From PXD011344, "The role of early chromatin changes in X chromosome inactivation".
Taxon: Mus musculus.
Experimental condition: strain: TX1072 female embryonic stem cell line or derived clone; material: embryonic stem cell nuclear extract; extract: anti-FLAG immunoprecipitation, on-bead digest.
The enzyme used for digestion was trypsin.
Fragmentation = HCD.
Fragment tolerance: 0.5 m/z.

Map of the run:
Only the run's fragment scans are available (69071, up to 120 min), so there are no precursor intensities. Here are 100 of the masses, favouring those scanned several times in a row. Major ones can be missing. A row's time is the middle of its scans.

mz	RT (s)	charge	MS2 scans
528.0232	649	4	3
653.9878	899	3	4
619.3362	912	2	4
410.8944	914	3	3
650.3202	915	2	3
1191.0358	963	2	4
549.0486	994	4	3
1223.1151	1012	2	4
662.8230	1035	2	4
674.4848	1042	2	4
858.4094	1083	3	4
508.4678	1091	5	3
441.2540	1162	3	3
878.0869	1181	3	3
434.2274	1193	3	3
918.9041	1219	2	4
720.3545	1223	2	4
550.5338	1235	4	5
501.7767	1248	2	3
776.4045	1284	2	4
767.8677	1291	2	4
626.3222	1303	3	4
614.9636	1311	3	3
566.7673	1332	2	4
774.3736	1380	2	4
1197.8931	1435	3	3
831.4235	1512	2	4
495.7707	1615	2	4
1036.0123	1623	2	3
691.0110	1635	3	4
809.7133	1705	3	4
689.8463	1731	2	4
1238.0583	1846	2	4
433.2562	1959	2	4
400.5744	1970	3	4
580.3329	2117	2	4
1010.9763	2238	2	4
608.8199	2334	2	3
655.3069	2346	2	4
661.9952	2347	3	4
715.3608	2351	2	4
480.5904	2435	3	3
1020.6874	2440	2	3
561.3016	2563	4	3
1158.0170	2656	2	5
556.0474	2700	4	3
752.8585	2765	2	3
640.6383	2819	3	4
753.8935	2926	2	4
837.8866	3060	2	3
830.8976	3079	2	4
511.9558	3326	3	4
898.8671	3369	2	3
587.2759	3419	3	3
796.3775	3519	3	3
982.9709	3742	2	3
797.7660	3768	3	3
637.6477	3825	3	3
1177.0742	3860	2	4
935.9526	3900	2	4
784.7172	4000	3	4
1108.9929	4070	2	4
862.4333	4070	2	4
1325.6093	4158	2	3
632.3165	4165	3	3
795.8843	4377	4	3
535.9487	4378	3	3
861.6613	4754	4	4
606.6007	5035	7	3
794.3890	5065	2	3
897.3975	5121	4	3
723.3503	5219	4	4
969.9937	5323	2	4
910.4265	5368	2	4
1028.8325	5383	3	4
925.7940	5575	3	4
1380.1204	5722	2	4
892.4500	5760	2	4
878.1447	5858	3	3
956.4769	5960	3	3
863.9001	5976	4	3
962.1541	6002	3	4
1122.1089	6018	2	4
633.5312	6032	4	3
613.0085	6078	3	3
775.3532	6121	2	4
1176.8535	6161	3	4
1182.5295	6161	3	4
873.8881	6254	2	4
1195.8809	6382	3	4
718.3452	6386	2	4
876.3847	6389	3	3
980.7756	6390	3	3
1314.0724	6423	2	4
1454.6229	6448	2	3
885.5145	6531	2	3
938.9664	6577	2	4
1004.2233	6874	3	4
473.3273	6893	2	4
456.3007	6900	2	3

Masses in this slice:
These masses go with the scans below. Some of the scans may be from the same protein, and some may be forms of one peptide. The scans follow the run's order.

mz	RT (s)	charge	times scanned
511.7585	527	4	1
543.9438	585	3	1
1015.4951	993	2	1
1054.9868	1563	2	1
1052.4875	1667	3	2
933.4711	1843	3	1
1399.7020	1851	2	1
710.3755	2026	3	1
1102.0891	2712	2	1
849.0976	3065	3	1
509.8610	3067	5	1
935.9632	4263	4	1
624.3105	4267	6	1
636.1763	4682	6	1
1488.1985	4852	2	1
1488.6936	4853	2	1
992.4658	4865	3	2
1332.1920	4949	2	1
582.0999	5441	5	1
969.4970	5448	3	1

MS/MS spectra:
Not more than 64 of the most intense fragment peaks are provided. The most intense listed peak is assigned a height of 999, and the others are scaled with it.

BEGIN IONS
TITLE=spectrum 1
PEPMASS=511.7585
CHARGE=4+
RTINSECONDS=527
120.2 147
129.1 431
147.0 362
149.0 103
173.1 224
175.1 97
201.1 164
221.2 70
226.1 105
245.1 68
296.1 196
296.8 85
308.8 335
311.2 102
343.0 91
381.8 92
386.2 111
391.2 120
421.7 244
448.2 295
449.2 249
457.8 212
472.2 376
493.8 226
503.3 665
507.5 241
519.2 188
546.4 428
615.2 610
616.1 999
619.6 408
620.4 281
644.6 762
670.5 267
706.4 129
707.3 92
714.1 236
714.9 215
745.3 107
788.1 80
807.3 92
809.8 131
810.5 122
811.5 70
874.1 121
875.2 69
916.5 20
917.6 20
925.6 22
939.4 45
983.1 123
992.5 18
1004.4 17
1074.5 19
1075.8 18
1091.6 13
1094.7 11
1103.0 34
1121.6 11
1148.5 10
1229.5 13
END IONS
Identified fragments: a2 at 173.1, y1 at 175.1, b2 at 201.1, y5++ at 308.8, b6++ or y2-H2O at 343.0, y3 at 448.2, prec-H2O++++ at 507.5, y4 at 519.2, y15+++ at 615.2, y5 or y10++ at 616.1, y16+++ at 644.6, y12++ at 745.3, y13++ at 809.8, y14++ at 874.1
Sequence: ISPKEEERKDESPASWR - 99%

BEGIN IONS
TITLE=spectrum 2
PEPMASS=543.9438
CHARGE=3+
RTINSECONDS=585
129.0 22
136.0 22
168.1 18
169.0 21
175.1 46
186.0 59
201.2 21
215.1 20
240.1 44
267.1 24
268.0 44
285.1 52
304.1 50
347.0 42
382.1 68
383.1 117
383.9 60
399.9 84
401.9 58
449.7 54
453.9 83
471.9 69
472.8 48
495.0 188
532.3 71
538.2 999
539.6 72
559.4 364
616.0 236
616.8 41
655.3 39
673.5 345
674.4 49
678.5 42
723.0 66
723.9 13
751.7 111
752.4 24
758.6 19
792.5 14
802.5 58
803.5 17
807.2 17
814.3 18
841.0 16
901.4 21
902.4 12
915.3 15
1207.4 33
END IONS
Identified fragments: b2-NH3 at 169.0, y1 at 175.1, b2 at 186.0, b3-H2O at 267.1, b3-NH3 at 268.0, b3 at 285.1, y2 at 304.1, b4-H2O at 382.1, b4-NH3 at 383.1, b11+++ at 399.9, y8++ at 495.0, prec-H2O+++ at 538.2, y9++ at 559.4, y10++ at 616.0, y11++ at 673.5, y12++ at 723.0, y13++ at 751.7
Sequence: QGVDIEAARKEEER - 99%

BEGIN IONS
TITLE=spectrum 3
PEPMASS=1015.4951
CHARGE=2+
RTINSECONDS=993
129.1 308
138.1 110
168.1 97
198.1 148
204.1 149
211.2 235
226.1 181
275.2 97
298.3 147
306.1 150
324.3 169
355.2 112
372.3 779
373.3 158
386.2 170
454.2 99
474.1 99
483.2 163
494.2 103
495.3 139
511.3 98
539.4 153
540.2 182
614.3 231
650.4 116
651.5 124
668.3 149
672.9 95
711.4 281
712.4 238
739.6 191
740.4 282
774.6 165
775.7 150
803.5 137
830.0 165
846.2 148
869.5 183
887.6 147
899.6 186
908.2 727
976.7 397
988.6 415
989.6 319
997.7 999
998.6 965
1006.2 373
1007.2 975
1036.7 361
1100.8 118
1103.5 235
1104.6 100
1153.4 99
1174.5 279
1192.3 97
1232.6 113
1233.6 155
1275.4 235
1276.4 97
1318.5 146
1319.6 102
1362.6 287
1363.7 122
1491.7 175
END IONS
Identified fragments: y1-H2O at 129.1, b2-H2O at 198.1, y2 at 275.2, y3-NH3 at 355.2, y3 at 372.3, y3 13C at 373.3, y4-NH3 at 483.2, a5 at 511.3, b5 at 539.4, y5 at 614.3, b6-H2O at 650.4, b6 at 668.3, y6-NH3 at 711.4, b15++ at 830.0, y16++ at 908.2, y8 at 988.6, y8 13C at 989.6, prec-H2O++ at 1006.2, y9 at 1103.5, y9 13C at 1104.6, y10 at 1174.5, y11 at 1275.4, y11 13C at 1276.4, y12 at 1362.6, y12 13C at 1363.7, y13 at 1491.7
Sequence: KSPLIESTAN[+0.9840]MENNQPQK - 45%; else KSPLIESTANMEN[+0.9840]NQPQK - 45%; else KSPLIESTANMENNQ[+0.9840]PQK - 5%

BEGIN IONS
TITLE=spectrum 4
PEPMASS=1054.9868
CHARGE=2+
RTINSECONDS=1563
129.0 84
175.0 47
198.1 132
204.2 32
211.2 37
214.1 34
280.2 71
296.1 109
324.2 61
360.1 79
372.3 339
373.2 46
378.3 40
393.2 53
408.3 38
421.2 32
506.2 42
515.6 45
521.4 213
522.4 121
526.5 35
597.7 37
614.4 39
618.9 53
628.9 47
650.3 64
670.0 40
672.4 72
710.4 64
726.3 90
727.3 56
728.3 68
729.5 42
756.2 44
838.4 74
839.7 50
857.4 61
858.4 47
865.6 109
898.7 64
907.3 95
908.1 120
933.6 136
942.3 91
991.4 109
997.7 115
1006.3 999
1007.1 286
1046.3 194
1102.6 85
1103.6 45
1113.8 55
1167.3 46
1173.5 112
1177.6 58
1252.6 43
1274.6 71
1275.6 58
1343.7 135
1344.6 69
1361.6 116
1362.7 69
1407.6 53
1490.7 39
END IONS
Identified fragments: y1-H2O at 129.0, b2-H3PO4 at 198.1, b2 at 296.1, y3 at 372.3, y3 13C at 373.2, b3 at 393.2, b4-H3PO4 at 408.3, b4 at 506.2, b5-H3PO4 at 521.4, y5 at 614.4, b6-H3PO4 at 650.3, y6-H2O at 710.4, y6 at 728.3, b8-H3PO4 at 838.4, y7 at 857.4, y16++ at 907.3, y17++ at 991.4, prec-H3PO4++ at 1006.3, prec-H2O++ at 1046.3, y9 at 1102.6, y10 at 1173.5, b11 at 1252.6, y11 at 1274.6, y11 13C at 1275.6, y12-H2O at 1343.7, y12 at 1361.6, y12 13C at 1362.7, y13 at 1490.7
Sequence: KS[+79.9663]PLIESTANMENNQPQK - 90%

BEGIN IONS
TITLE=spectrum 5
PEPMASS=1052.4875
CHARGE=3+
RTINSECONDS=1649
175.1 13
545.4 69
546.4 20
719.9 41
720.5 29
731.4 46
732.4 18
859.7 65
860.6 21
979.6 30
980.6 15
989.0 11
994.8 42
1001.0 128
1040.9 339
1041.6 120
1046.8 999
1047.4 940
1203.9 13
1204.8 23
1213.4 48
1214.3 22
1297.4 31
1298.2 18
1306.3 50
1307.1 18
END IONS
Identified fragments: y1 at 175.1, y5 at 545.4, y5 13C at 546.4, b12++ at 719.9, b6 at 731.4, b6 13C at 732.4, y16++ at 859.7, y8 at 979.6, y8 13C at 980.6, prec-H2O+++ at 1046.8, y22++ at 1213.4, b23-H2O++ at 1297.4, b23++ at 1306.3
Sequence: RETQTDSVSRYDSSSTSSSDRYDSLLGR - 60%; else another sequence or form - 40%

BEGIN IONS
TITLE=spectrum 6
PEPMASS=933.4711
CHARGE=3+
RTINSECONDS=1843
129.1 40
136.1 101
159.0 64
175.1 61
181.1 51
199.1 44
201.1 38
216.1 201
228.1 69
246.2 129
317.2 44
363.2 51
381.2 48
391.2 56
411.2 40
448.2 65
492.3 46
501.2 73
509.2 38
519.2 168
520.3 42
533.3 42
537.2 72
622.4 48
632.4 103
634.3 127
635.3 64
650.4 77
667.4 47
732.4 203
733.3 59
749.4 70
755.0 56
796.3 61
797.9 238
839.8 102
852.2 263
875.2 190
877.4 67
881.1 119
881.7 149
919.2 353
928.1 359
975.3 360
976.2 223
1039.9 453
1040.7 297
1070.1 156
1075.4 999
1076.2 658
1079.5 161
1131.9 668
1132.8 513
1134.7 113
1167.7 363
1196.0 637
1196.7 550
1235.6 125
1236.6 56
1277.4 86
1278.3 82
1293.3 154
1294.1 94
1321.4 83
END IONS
Identified fragments: imm. Y at 136.1, b2 at 159.0, y1 at 175.1, b3-H2O at 228.1, b3 at 246.2, a4 at 381.2, b4-H2O at 391.2, b5-H2O at 448.2, a6 at 509.2, b6-H2O at 519.2, b6-H2O 13C at 520.3, y5 at 533.3, b6 at 537.2, a7 at 622.4, y6 at 634.3, y6 13C at 635.3, b7 at 650.4, y12++ at 667.4, y7 at 749.4, y21+++ at 755.0, y14++ at 796.3, y15++ at 839.8, y24+++ at 852.2, y16++ at 875.2, y8 at 877.4, y25+++ at 881.1, y18++ at 975.3, y19++ at 1039.9, y20++ at 1075.4, y21++ at 1131.9, y10 at 1134.7, y23++ at 1196.0, y24++ at 1277.4
Sequence: TGSYGALAEISASKEAQKEKDTAGVMR - 99%

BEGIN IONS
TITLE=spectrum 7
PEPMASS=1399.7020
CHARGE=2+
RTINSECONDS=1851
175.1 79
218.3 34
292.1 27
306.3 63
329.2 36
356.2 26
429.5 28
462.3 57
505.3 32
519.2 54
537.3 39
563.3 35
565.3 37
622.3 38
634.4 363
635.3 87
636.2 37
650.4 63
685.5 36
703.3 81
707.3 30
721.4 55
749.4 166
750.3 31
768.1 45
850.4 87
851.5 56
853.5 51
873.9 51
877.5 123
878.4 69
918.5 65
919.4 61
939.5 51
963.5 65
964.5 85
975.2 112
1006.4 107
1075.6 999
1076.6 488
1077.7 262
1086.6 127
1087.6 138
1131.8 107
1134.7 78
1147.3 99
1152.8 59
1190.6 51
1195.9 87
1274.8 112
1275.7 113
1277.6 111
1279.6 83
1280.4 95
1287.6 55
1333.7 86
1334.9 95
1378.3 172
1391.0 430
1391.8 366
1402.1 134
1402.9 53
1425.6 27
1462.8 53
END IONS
Same neutral mass as scan 6, at another charge and at about the same time. Shared peaks include that scan's y6, y7, y8, y10, y18++, y21++, y23++ and y24++.
Identified fragments: y1 at 175.1, y2 at 306.3, y4 at 462.3, b6-H2O at 519.2, b6 at 537.3, a7 at 622.3, y6 at 634.4, y6 13C at 635.3, b7 at 650.4, b8-H2O at 703.3, b8 at 721.4, y7 at 749.4, y7 13C at 750.3, b9 at 850.4, b9 13C at 851.5, y8 at 877.5, y8 13C at 878.4, y17++ at 918.5, b10 at 963.5, y18++ at 975.2, y9 at 1006.4, y21++ at 1131.8, y10 at 1134.7, b13-H2O at 1190.6, y23++ at 1195.9, y24++ at 1277.6, y12 at 1333.7, prec-H2O++ at 1391.0, y13 at 1462.8
Sequence: TGSYGALAEISASKEAQKEKDTAGVMR - 99%

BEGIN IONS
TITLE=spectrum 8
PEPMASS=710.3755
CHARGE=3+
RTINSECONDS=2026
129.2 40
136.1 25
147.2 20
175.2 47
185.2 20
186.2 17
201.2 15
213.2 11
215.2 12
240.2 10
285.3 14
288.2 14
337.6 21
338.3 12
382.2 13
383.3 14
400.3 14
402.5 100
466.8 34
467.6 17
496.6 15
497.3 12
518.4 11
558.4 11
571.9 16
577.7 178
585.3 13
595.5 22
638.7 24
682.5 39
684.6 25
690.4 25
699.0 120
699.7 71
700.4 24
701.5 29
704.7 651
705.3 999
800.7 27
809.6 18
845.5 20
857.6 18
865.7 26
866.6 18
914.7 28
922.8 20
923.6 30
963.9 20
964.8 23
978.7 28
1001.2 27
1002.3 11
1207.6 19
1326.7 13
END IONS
Against scan 2, this peptide measures about 499.30 Da heavier. The peaks in common include that scan's y1. Moved by the same mass, divided by the ion's charge: scan 2's y10++ to 865.7 (y14++ here), y13++ to 1001.2 (y17++ here).
Identified fragments: y1 at 175.2, y5++ at 337.6, y6++ at 402.5, y7++ at 466.8, y14+++ at 577.7, y9++ at 595.5, prec-H2O+++ at 704.7, y14++ at 865.7, y17++ at 1001.2, b12 at 1326.7
Sequence: QGVDIEAARKEEERVMLR - 99%

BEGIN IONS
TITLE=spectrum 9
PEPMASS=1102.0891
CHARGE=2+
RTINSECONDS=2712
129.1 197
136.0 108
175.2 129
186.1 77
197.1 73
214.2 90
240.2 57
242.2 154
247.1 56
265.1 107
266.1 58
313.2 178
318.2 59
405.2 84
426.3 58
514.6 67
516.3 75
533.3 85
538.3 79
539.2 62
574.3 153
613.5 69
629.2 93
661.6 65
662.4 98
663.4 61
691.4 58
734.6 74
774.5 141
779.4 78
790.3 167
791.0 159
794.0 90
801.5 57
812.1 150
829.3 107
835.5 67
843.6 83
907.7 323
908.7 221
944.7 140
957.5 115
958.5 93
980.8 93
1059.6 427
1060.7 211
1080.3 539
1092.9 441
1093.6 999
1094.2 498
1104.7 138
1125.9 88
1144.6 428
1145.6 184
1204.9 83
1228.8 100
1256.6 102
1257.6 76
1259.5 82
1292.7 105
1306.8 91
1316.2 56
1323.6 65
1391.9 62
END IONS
Identified fragments: a1 at 129.1, y1 at 175.2, y2-H2O at 214.2, y5 at 574.3, y7 at 774.5, b8 at 843.6, b9 at 944.7, y18++ at 980.8, b10 at 1059.6, b10 13C at 1060.7, prec-H2O++ at 1092.9, y10 at 1144.6, y10 13C at 1145.6
Sequence: RSTQGVTLTDLQEAEKTIGR - 90%

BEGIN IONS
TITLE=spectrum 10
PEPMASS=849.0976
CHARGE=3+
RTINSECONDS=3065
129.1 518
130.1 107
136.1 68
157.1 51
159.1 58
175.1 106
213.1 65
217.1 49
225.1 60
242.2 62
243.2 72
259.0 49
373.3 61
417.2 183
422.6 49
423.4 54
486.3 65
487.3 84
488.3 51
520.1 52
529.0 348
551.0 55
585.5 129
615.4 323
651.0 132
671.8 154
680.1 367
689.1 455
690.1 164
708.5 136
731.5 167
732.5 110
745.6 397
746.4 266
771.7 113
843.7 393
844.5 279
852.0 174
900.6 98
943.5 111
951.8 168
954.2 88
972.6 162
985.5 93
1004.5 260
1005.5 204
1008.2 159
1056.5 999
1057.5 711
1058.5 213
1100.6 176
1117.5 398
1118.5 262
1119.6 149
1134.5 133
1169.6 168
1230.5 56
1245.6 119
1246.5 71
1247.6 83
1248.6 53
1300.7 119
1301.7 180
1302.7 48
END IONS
Identified fragments: a1 at 129.1, y1-H2O at 157.1, y1 at 175.1, a2 at 242.2, y3 at 417.2, y7++ at 422.6, b4 at 486.3, y9++ at 529.0, y10++ at 585.5, y11++ at 651.0, b11-H2O++ at 680.1, b11++ at 689.1, y6 at 731.5, b12++ at 745.6, y13++ at 771.7, y7 at 844.5, y15++ at 900.6, b8 at 1004.5, b8 13C at 1005.5, y9 at 1056.5, y9 13C at 1057.5, b9-NH3 at 1100.6, b9 at 1117.5, b9 13C at 1118.5, y10 at 1169.6, b10 at 1245.6, b10 13C at 1246.5, y11 at 1300.7
Sequence: RISEMEEELKMLPDLKADNQR - 99%

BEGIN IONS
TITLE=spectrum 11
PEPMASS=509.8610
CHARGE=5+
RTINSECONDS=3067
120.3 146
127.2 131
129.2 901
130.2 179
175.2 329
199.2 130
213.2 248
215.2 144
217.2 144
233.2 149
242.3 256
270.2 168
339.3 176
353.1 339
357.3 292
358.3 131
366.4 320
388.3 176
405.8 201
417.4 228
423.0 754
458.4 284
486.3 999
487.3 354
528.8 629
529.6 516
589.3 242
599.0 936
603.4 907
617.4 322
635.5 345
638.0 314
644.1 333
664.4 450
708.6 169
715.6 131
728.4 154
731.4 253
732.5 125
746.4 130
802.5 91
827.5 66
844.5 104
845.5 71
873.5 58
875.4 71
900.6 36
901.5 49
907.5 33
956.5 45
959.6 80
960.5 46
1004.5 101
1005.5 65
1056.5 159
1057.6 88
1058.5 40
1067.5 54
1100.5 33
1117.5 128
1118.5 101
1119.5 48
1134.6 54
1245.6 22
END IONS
The same neutral mass as scan 10, at another charge and at about the same time. The peaks in common include that scan's y1, y3, y6, y7, y7++, y9, y9++ and y15++.
Identified fragments: a1 at 129.2, y1 at 175.2, a2 at 242.3, b2 at 270.2, b3-H2O at 339.3, b3 at 357.3, y6++ at 366.4, y3 at 417.4, y7++ at 423.0, a4 at 458.4, b4 at 486.3, b4 13C at 487.3, y9++ at 528.8, y5 at 603.4, b5 at 617.4, y16+++ at 644.1, b6-H2O at 728.4, y6 at 731.4, y6 13C at 732.5, b6 at 746.4, y7 at 844.5, y7 13C at 845.5, b7 at 875.4, y15++ at 900.6, y8 at 959.6, y8 13C at 960.5, b8 at 1004.5, b8 13C at 1005.5, y9 at 1056.5, y9 13C at 1057.6, b9-NH3 at 1100.5, b9 at 1117.5, b9 13C at 1118.5, b10 at 1245.6
Sequence: RISEMEEELKMLPDLKADNQR - 99%

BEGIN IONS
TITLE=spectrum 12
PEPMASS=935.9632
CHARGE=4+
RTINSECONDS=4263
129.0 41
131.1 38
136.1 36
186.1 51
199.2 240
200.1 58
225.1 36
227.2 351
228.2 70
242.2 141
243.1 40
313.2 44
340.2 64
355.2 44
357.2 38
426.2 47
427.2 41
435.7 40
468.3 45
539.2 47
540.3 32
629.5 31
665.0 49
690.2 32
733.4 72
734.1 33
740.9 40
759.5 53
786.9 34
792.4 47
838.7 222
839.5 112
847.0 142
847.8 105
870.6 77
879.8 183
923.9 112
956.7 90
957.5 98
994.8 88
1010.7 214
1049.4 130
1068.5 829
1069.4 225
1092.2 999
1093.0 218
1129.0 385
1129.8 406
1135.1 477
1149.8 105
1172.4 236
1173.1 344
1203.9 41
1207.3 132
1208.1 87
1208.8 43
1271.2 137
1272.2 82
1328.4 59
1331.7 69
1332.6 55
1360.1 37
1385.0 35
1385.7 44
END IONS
Identified fragments: imm. Y at 136.1, a2 at 199.2, b2 at 227.2, b3 at 340.2, b4 at 468.3, b5 at 539.2, y11++ at 629.5, y13++ at 733.4, b7 at 759.5, y7 at 792.4, y15++ at 838.7, y25+++ or b9-NH3 at 956.7, y26+++ at 994.8, y18++ at 1010.7, y27+++ at 1049.4, y19++ or y28+++ at 1068.5, y29+++ at 1092.2, b20-H2O++ at 1129.8, y20++ at 1149.8, y31+++ at 1172.4, y21++ or b21++ at 1207.3, y22++ at 1271.2, y24++ at 1385.0
Sequence: LLIQAGYDVNIKDYDGWTPLHAAAHWGKEEACR - 99%

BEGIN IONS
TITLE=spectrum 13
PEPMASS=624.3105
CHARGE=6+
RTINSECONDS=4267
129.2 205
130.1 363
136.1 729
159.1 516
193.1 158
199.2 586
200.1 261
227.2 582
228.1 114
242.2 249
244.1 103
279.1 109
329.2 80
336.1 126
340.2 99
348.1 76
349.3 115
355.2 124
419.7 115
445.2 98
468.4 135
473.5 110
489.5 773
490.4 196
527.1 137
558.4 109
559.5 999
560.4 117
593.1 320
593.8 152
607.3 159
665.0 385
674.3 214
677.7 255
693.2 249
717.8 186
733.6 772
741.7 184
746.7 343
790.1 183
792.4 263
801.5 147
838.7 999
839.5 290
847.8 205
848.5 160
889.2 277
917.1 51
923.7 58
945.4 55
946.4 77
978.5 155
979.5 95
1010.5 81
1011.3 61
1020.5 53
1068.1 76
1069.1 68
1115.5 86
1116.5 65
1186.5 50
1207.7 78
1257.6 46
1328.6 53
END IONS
Same neutral mass as scan 12, at another charge and at about the same time. Recurring here: that scan's b2, b3, b4, y7, y13++, y15++ and y18++.
Identified fragments: imm. Y at 136.1, imm. W at 159.1, a2 at 199.2, b2 at 227.2, b3 at 340.2, y3 at 349.3, b4 at 468.4, y9++ at 558.4, y16+++ at 593.1, y10++ at 593.8, y5 at 607.3, b12++ or y12++ at 665.0, y18+++ at 674.3, y13++ at 733.6, y14++ at 790.1, y7 at 792.4, y15++ at 838.7, y22+++ at 847.8, y16++ at 889.2, y24+++ at 923.7, y8 at 978.5, y8 13C at 979.5, y18++ at 1010.5, y19++ at 1068.1, y9 at 1115.5, y9 13C at 1116.5, y10 at 1186.5, y11 at 1257.6
Sequence: LLIQAGYDVNIKDYDGWTPLHAAAHWGKEEACR - 99%

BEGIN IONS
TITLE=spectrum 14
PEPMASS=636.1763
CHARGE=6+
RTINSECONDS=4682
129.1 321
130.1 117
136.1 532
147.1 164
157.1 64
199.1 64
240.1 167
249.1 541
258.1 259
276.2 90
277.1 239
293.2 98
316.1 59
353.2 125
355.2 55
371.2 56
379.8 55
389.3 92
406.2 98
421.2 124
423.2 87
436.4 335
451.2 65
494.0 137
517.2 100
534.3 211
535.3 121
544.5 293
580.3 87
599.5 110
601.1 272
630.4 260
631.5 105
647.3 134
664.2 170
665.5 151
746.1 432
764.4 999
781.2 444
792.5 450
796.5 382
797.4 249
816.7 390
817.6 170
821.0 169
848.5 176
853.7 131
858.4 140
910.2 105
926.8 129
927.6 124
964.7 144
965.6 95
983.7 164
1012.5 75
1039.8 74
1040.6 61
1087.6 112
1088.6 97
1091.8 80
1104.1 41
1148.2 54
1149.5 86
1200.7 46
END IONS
Identified fragments: y1-H2O at 129.1, imm. Y at 136.1, y1 at 147.1, a2 at 249.1, y2-H2O at 258.1, y2 at 276.2, b2 at 277.1, y3-H2O at 371.2, y6++ at 379.8, y3 at 389.3, b3 at 406.2, y7++ at 436.4, y8++ at 494.0, y4 at 517.2, b4 at 534.3, y9++ at 544.5, y10++ at 601.1, y5 at 630.4, y5 13C at 631.5, b5 at 647.3, y11++ at 665.5, y16++ at 964.7, y9 at 1087.6, y9 13C at 1088.6, y10 at 1200.7
Sequence: LYEQILAENEKLKAQLHDTNMELTDLKLQLEK - 99%

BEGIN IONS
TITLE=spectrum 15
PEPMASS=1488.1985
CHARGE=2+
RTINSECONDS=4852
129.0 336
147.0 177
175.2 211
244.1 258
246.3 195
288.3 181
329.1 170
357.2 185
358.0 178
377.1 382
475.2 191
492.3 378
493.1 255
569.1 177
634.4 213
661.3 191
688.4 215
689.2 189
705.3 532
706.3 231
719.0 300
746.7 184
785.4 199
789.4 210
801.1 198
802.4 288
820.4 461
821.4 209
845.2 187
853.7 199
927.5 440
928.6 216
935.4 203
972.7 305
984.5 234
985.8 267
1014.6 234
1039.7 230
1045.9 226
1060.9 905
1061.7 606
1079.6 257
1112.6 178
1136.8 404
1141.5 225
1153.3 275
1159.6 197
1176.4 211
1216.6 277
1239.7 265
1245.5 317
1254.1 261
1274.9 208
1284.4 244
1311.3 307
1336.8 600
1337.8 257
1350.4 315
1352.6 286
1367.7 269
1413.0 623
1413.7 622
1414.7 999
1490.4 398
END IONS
Identified fragments: b2 at 129.0, y1 at 147.0, b3 at 244.1, y2 at 246.3, a4 at 329.1, b4 at 357.2, y3 at 377.1, y4-NH3 at 475.2, y4 at 492.3, b6 at 634.4, y6-NH3 or b7-NH3 at 688.4, y6 or b7 at 705.3, y14++ at 801.1, y7-H2O or b8-NH3 at 802.4, y7 at 820.4, y7 13C at 821.4, y8 at 935.4, y12 at 1350.4
Sequence: GADINYANVDGLTALHQACIDDNVDMVK - 90%

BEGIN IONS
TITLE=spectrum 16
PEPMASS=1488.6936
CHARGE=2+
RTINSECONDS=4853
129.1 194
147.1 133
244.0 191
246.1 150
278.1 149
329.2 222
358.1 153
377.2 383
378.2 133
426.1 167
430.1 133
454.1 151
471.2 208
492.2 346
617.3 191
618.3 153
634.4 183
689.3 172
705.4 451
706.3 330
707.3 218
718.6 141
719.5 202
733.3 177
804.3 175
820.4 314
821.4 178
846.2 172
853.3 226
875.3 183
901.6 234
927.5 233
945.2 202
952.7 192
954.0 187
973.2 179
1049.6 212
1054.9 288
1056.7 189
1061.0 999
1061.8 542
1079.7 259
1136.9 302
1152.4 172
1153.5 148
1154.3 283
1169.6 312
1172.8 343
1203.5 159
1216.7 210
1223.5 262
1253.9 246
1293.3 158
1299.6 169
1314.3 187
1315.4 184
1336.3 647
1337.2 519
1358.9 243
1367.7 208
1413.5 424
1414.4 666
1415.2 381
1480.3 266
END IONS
Compared with scan 15, this peptide measures about 0.99 Da heavier. Recurring here: that scan's b2, b3, b6, y1, y2, y3 and y4.
Identified fragments: b2 at 129.1, y1 at 147.1, b3 at 244.0, y2 at 246.1, a4 at 329.2, y3 at 377.2, y3 13C at 378.2, b5-NH3 at 454.1, b5 at 471.2, y4 at 492.2, b6-NH3 at 617.3, b6 at 634.4, y6-NH3 at 689.3, b7 at 705.4, y7-NH3 at 804.3, y9 at 1049.6, y20++ at 1079.7, y21++ at 1136.9, y10 at 1152.4, y10 13C at 1153.5, b12 at 1203.5, y11 at 1223.5
Sequence: GADINYANVDGLTALHQACIDDN[+0.9840]VDMVK - 85%; else another sequence or form - 15%

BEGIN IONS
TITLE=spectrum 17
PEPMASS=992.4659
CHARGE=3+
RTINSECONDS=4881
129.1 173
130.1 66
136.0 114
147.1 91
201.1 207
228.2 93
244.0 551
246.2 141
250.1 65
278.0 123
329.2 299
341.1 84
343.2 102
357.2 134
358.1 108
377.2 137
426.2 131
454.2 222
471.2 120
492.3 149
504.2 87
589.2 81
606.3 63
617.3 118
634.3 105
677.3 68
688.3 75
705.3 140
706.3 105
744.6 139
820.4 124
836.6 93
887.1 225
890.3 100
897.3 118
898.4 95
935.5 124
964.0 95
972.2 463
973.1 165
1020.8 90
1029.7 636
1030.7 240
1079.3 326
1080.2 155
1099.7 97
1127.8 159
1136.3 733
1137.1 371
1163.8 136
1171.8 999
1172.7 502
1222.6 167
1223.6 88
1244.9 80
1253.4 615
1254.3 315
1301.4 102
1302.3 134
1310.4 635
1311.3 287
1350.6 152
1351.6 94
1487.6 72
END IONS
The same neutral mass as scan 15, at another charge and at about the same time. The peaks in common include that scan's b6, y1, y2, y3, y4, y7, y8 and y12.
Identified fragments: b2 at 129.1, imm. Y at 136.0, y1 at 147.1, y2-H2O at 228.2, b3 at 244.0, y2 at 246.2, a4 at 329.2, b4 at 357.2, y3 at 377.2, b5-NH3 at 454.2, b5 at 471.2, y4 at 492.3, a6 at 606.3, b6-NH3 at 617.3, b6 at 634.3, a7 at 677.3, b7 or y6 at 705.3, y13++ at 744.6, y7 at 820.4, y15++ at 836.6, y16++ at 887.1, y8 at 935.5, y18++ at 972.2, y19++ at 1029.7, y20++ at 1079.3, y21++ or b22++ at 1136.3, y22++ at 1171.8, y11 at 1222.6, y11 13C at 1223.6, y23++ at 1253.4, y24++ at 1310.4, y12 at 1350.6, y12 13C at 1351.6, y13 at 1487.6
Sequence: GADINYANVDGLTALHQACIDDNVDMVK - 99%

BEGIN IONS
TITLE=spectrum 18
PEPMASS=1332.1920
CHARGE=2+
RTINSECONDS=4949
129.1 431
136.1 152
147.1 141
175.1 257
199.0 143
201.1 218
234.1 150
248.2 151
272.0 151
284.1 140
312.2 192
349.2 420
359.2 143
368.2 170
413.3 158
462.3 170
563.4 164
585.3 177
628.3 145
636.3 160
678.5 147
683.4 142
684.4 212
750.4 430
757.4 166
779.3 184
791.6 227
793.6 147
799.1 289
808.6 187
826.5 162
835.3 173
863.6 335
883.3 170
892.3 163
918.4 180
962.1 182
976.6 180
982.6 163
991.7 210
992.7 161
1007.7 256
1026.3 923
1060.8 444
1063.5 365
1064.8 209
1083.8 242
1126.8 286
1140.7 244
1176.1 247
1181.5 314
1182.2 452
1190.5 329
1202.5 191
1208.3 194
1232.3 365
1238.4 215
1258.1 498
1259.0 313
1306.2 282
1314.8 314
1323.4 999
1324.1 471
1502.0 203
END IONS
Identified fragments: y1-H2O at 129.1, y1 at 147.1, b2 at 201.1, y2 at 248.2, b3-H2O at 284.1, y3 at 349.2, y4 at 462.3, a6 at 585.3, y6 at 636.3, a7 at 684.4, y7 at 750.4, b8-H2O at 808.6, b8 at 826.5, y8 at 863.6, y9 at 976.6, y18++ at 1026.3, y10 at 1063.5, y19++ at 1083.8, y21++ at 1181.5, y22++ at 1232.3, prec-H2O++ at 1323.4, prec-NH3++ at 1324.1
Sequence: ISTPVDVNNREMMLSIINSSITTK - 99%

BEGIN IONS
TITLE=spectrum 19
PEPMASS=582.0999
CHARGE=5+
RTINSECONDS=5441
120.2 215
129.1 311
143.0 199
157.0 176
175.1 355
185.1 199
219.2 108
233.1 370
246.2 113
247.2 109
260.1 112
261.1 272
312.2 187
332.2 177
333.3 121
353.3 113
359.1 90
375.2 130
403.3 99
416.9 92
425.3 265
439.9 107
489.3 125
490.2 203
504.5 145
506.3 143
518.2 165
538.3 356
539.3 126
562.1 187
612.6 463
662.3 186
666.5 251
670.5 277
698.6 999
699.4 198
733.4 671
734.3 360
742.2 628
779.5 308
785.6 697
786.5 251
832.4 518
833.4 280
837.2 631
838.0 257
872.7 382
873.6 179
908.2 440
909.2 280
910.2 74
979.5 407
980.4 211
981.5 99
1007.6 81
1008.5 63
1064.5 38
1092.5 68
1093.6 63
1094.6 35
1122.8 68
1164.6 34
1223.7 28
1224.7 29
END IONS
Identified fragments: imm. F at 120.2, y1 at 175.1, y2 at 312.2, b6++ at 332.2, b3 at 375.2, b8++ at 416.9, y3 at 425.3, y7++ at 439.9, b4 or b9++ at 490.2, y8++ at 504.5, y4 at 538.3, y4 13C at 539.3, y9++ at 562.1, y10++ at 612.6, b6 at 662.3, y5 at 666.5, y12++ at 698.6, b7 at 733.4, b7 13C at 734.3, y13++ at 742.2, y6 at 779.5, y14++ at 785.6, b8 at 832.4, b8 13C at 833.4, y15++ at 837.2, y16++ at 872.7, y17++ at 908.2, b9 at 979.5, b9 13C at 980.4, y8 at 1007.6, y8 13C at 1008.5, b10 at 1092.5, y9 at 1122.8, y10 at 1223.7
Sequence: VKFDDGAVFLAACSSGDTDEVLKLLHR - 99%

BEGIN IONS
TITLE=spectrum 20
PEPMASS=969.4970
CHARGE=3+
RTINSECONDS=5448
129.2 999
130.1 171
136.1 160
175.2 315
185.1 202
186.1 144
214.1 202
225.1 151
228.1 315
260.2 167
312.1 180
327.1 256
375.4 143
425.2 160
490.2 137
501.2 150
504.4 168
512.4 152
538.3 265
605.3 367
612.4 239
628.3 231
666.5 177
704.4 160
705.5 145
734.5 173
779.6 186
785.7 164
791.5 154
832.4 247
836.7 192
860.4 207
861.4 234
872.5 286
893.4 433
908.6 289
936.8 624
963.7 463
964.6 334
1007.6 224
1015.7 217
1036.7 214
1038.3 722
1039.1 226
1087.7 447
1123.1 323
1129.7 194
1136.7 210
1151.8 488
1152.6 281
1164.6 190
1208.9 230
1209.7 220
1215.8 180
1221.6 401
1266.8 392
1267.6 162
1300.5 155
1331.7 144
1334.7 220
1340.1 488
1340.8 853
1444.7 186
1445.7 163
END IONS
Same neutral mass as scan 19, in a different charge state and at about the same time. Shared peaks include scan 19's y4, y5, y6, y8, y8++, y10++, y14++ and y16++.
Identified fragments: y1 at 175.2, b2 at 228.1, y2 at 312.1, b3 at 375.4, y3 at 425.2, b4 or b9++ at 490.2, y8++ at 504.4, y4 at 538.3, b5 at 605.3, y10++ at 612.4, y5 at 666.5, y6 at 779.6, y14++ at 785.7, b8 at 832.4, y16++ at 872.5, y26+++ at 936.8, prec-H2O+++ at 963.7, y8 at 1007.6, y19++ at 1038.3, y20++ at 1087.7, y21++ at 1123.1, y22++ at 1151.8, y24++ at 1266.8, y25++ at 1340.1
Sequence: VKFDDGAVFLAACSSGDTDEVLKLLHR - 99%

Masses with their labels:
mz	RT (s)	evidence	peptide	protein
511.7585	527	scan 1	ISPKEEERKDESPASWR	Ppp1r12a
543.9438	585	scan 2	QGVDIEAARKEEER	Ppp1r12a
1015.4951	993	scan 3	KSPLIESTAN[+0.9840]MENNQPQK (site uncertain)	Ppp1r12a
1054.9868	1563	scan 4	KS[+79.9663]PLIESTANMENNQPQK	Ppp1r12a
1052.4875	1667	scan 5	RETQTDSVSRYDSSSTSSSDRYDSLLGR (uncertain)	Ppp1r12a, if the peptide is right
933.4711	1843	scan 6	TGSYGALAEISASKEAQKEKDTAGVMR	Ppp1r12a
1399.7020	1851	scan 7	TGSYGALAEISASKEAQKEKDTAGVMR	Ppp1r12a
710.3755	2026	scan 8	QGVDIEAARKEEERVMLR	Ppp1r12a
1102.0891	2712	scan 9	RSTQGVTLTDLQEAEKTIGR	Ppp1r12a
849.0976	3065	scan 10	RISEMEEELKMLPDLKADNQR	Ppp1r12a
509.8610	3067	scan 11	RISEMEEELKMLPDLKADNQR	Ppp1r12a
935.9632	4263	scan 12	LLIQAGYDVNIKDYDGWTPLHAAAHWGKEEACR	Ppp1r12a
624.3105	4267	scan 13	LLIQAGYDVNIKDYDGWTPLHAAAHWGKEEACR	Ppp1r12a
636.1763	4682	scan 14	LYEQILAENEKLKAQLHDTNMELTDLKLQLEK	Ppp1r12a
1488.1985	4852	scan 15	GADINYANVDGLTALHQACIDDNVDMVK	Ppp1r12a
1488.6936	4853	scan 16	GADINYANVDGLTALHQACIDDN[+0.9840]VDMVK	Ppp1r12a
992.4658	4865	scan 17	GADINYANVDGLTALHQACIDDNVDMVK	Ppp1r12a
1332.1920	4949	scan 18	ISTPVDVNNREMMLSIINSSITTK	Cct3
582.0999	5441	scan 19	VKFDDGAVFLAACSSGDTDEVLKLLHR	Ppp1r12a
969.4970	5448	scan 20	VKFDDGAVFLAACSSGDTDEVLKLLHR	Ppp1r12a

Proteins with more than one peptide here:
- Scans 1, 2, 3, 4, 6, 7, 8, 9, 10, 11, 12, 13, 14, 15, 16, 17, 19 and 20: 11 peptides of Protein phosphatase 1 regulatory subunit 12A (Ppp1r12a, Q9DBR7). These scans cover residues 36-90, 162-179, 217-249, 298-315, 421-437, 443-469, 692-711, 934-965 and 992-1012 of its 1029 residues. Scan 5 may belong here too.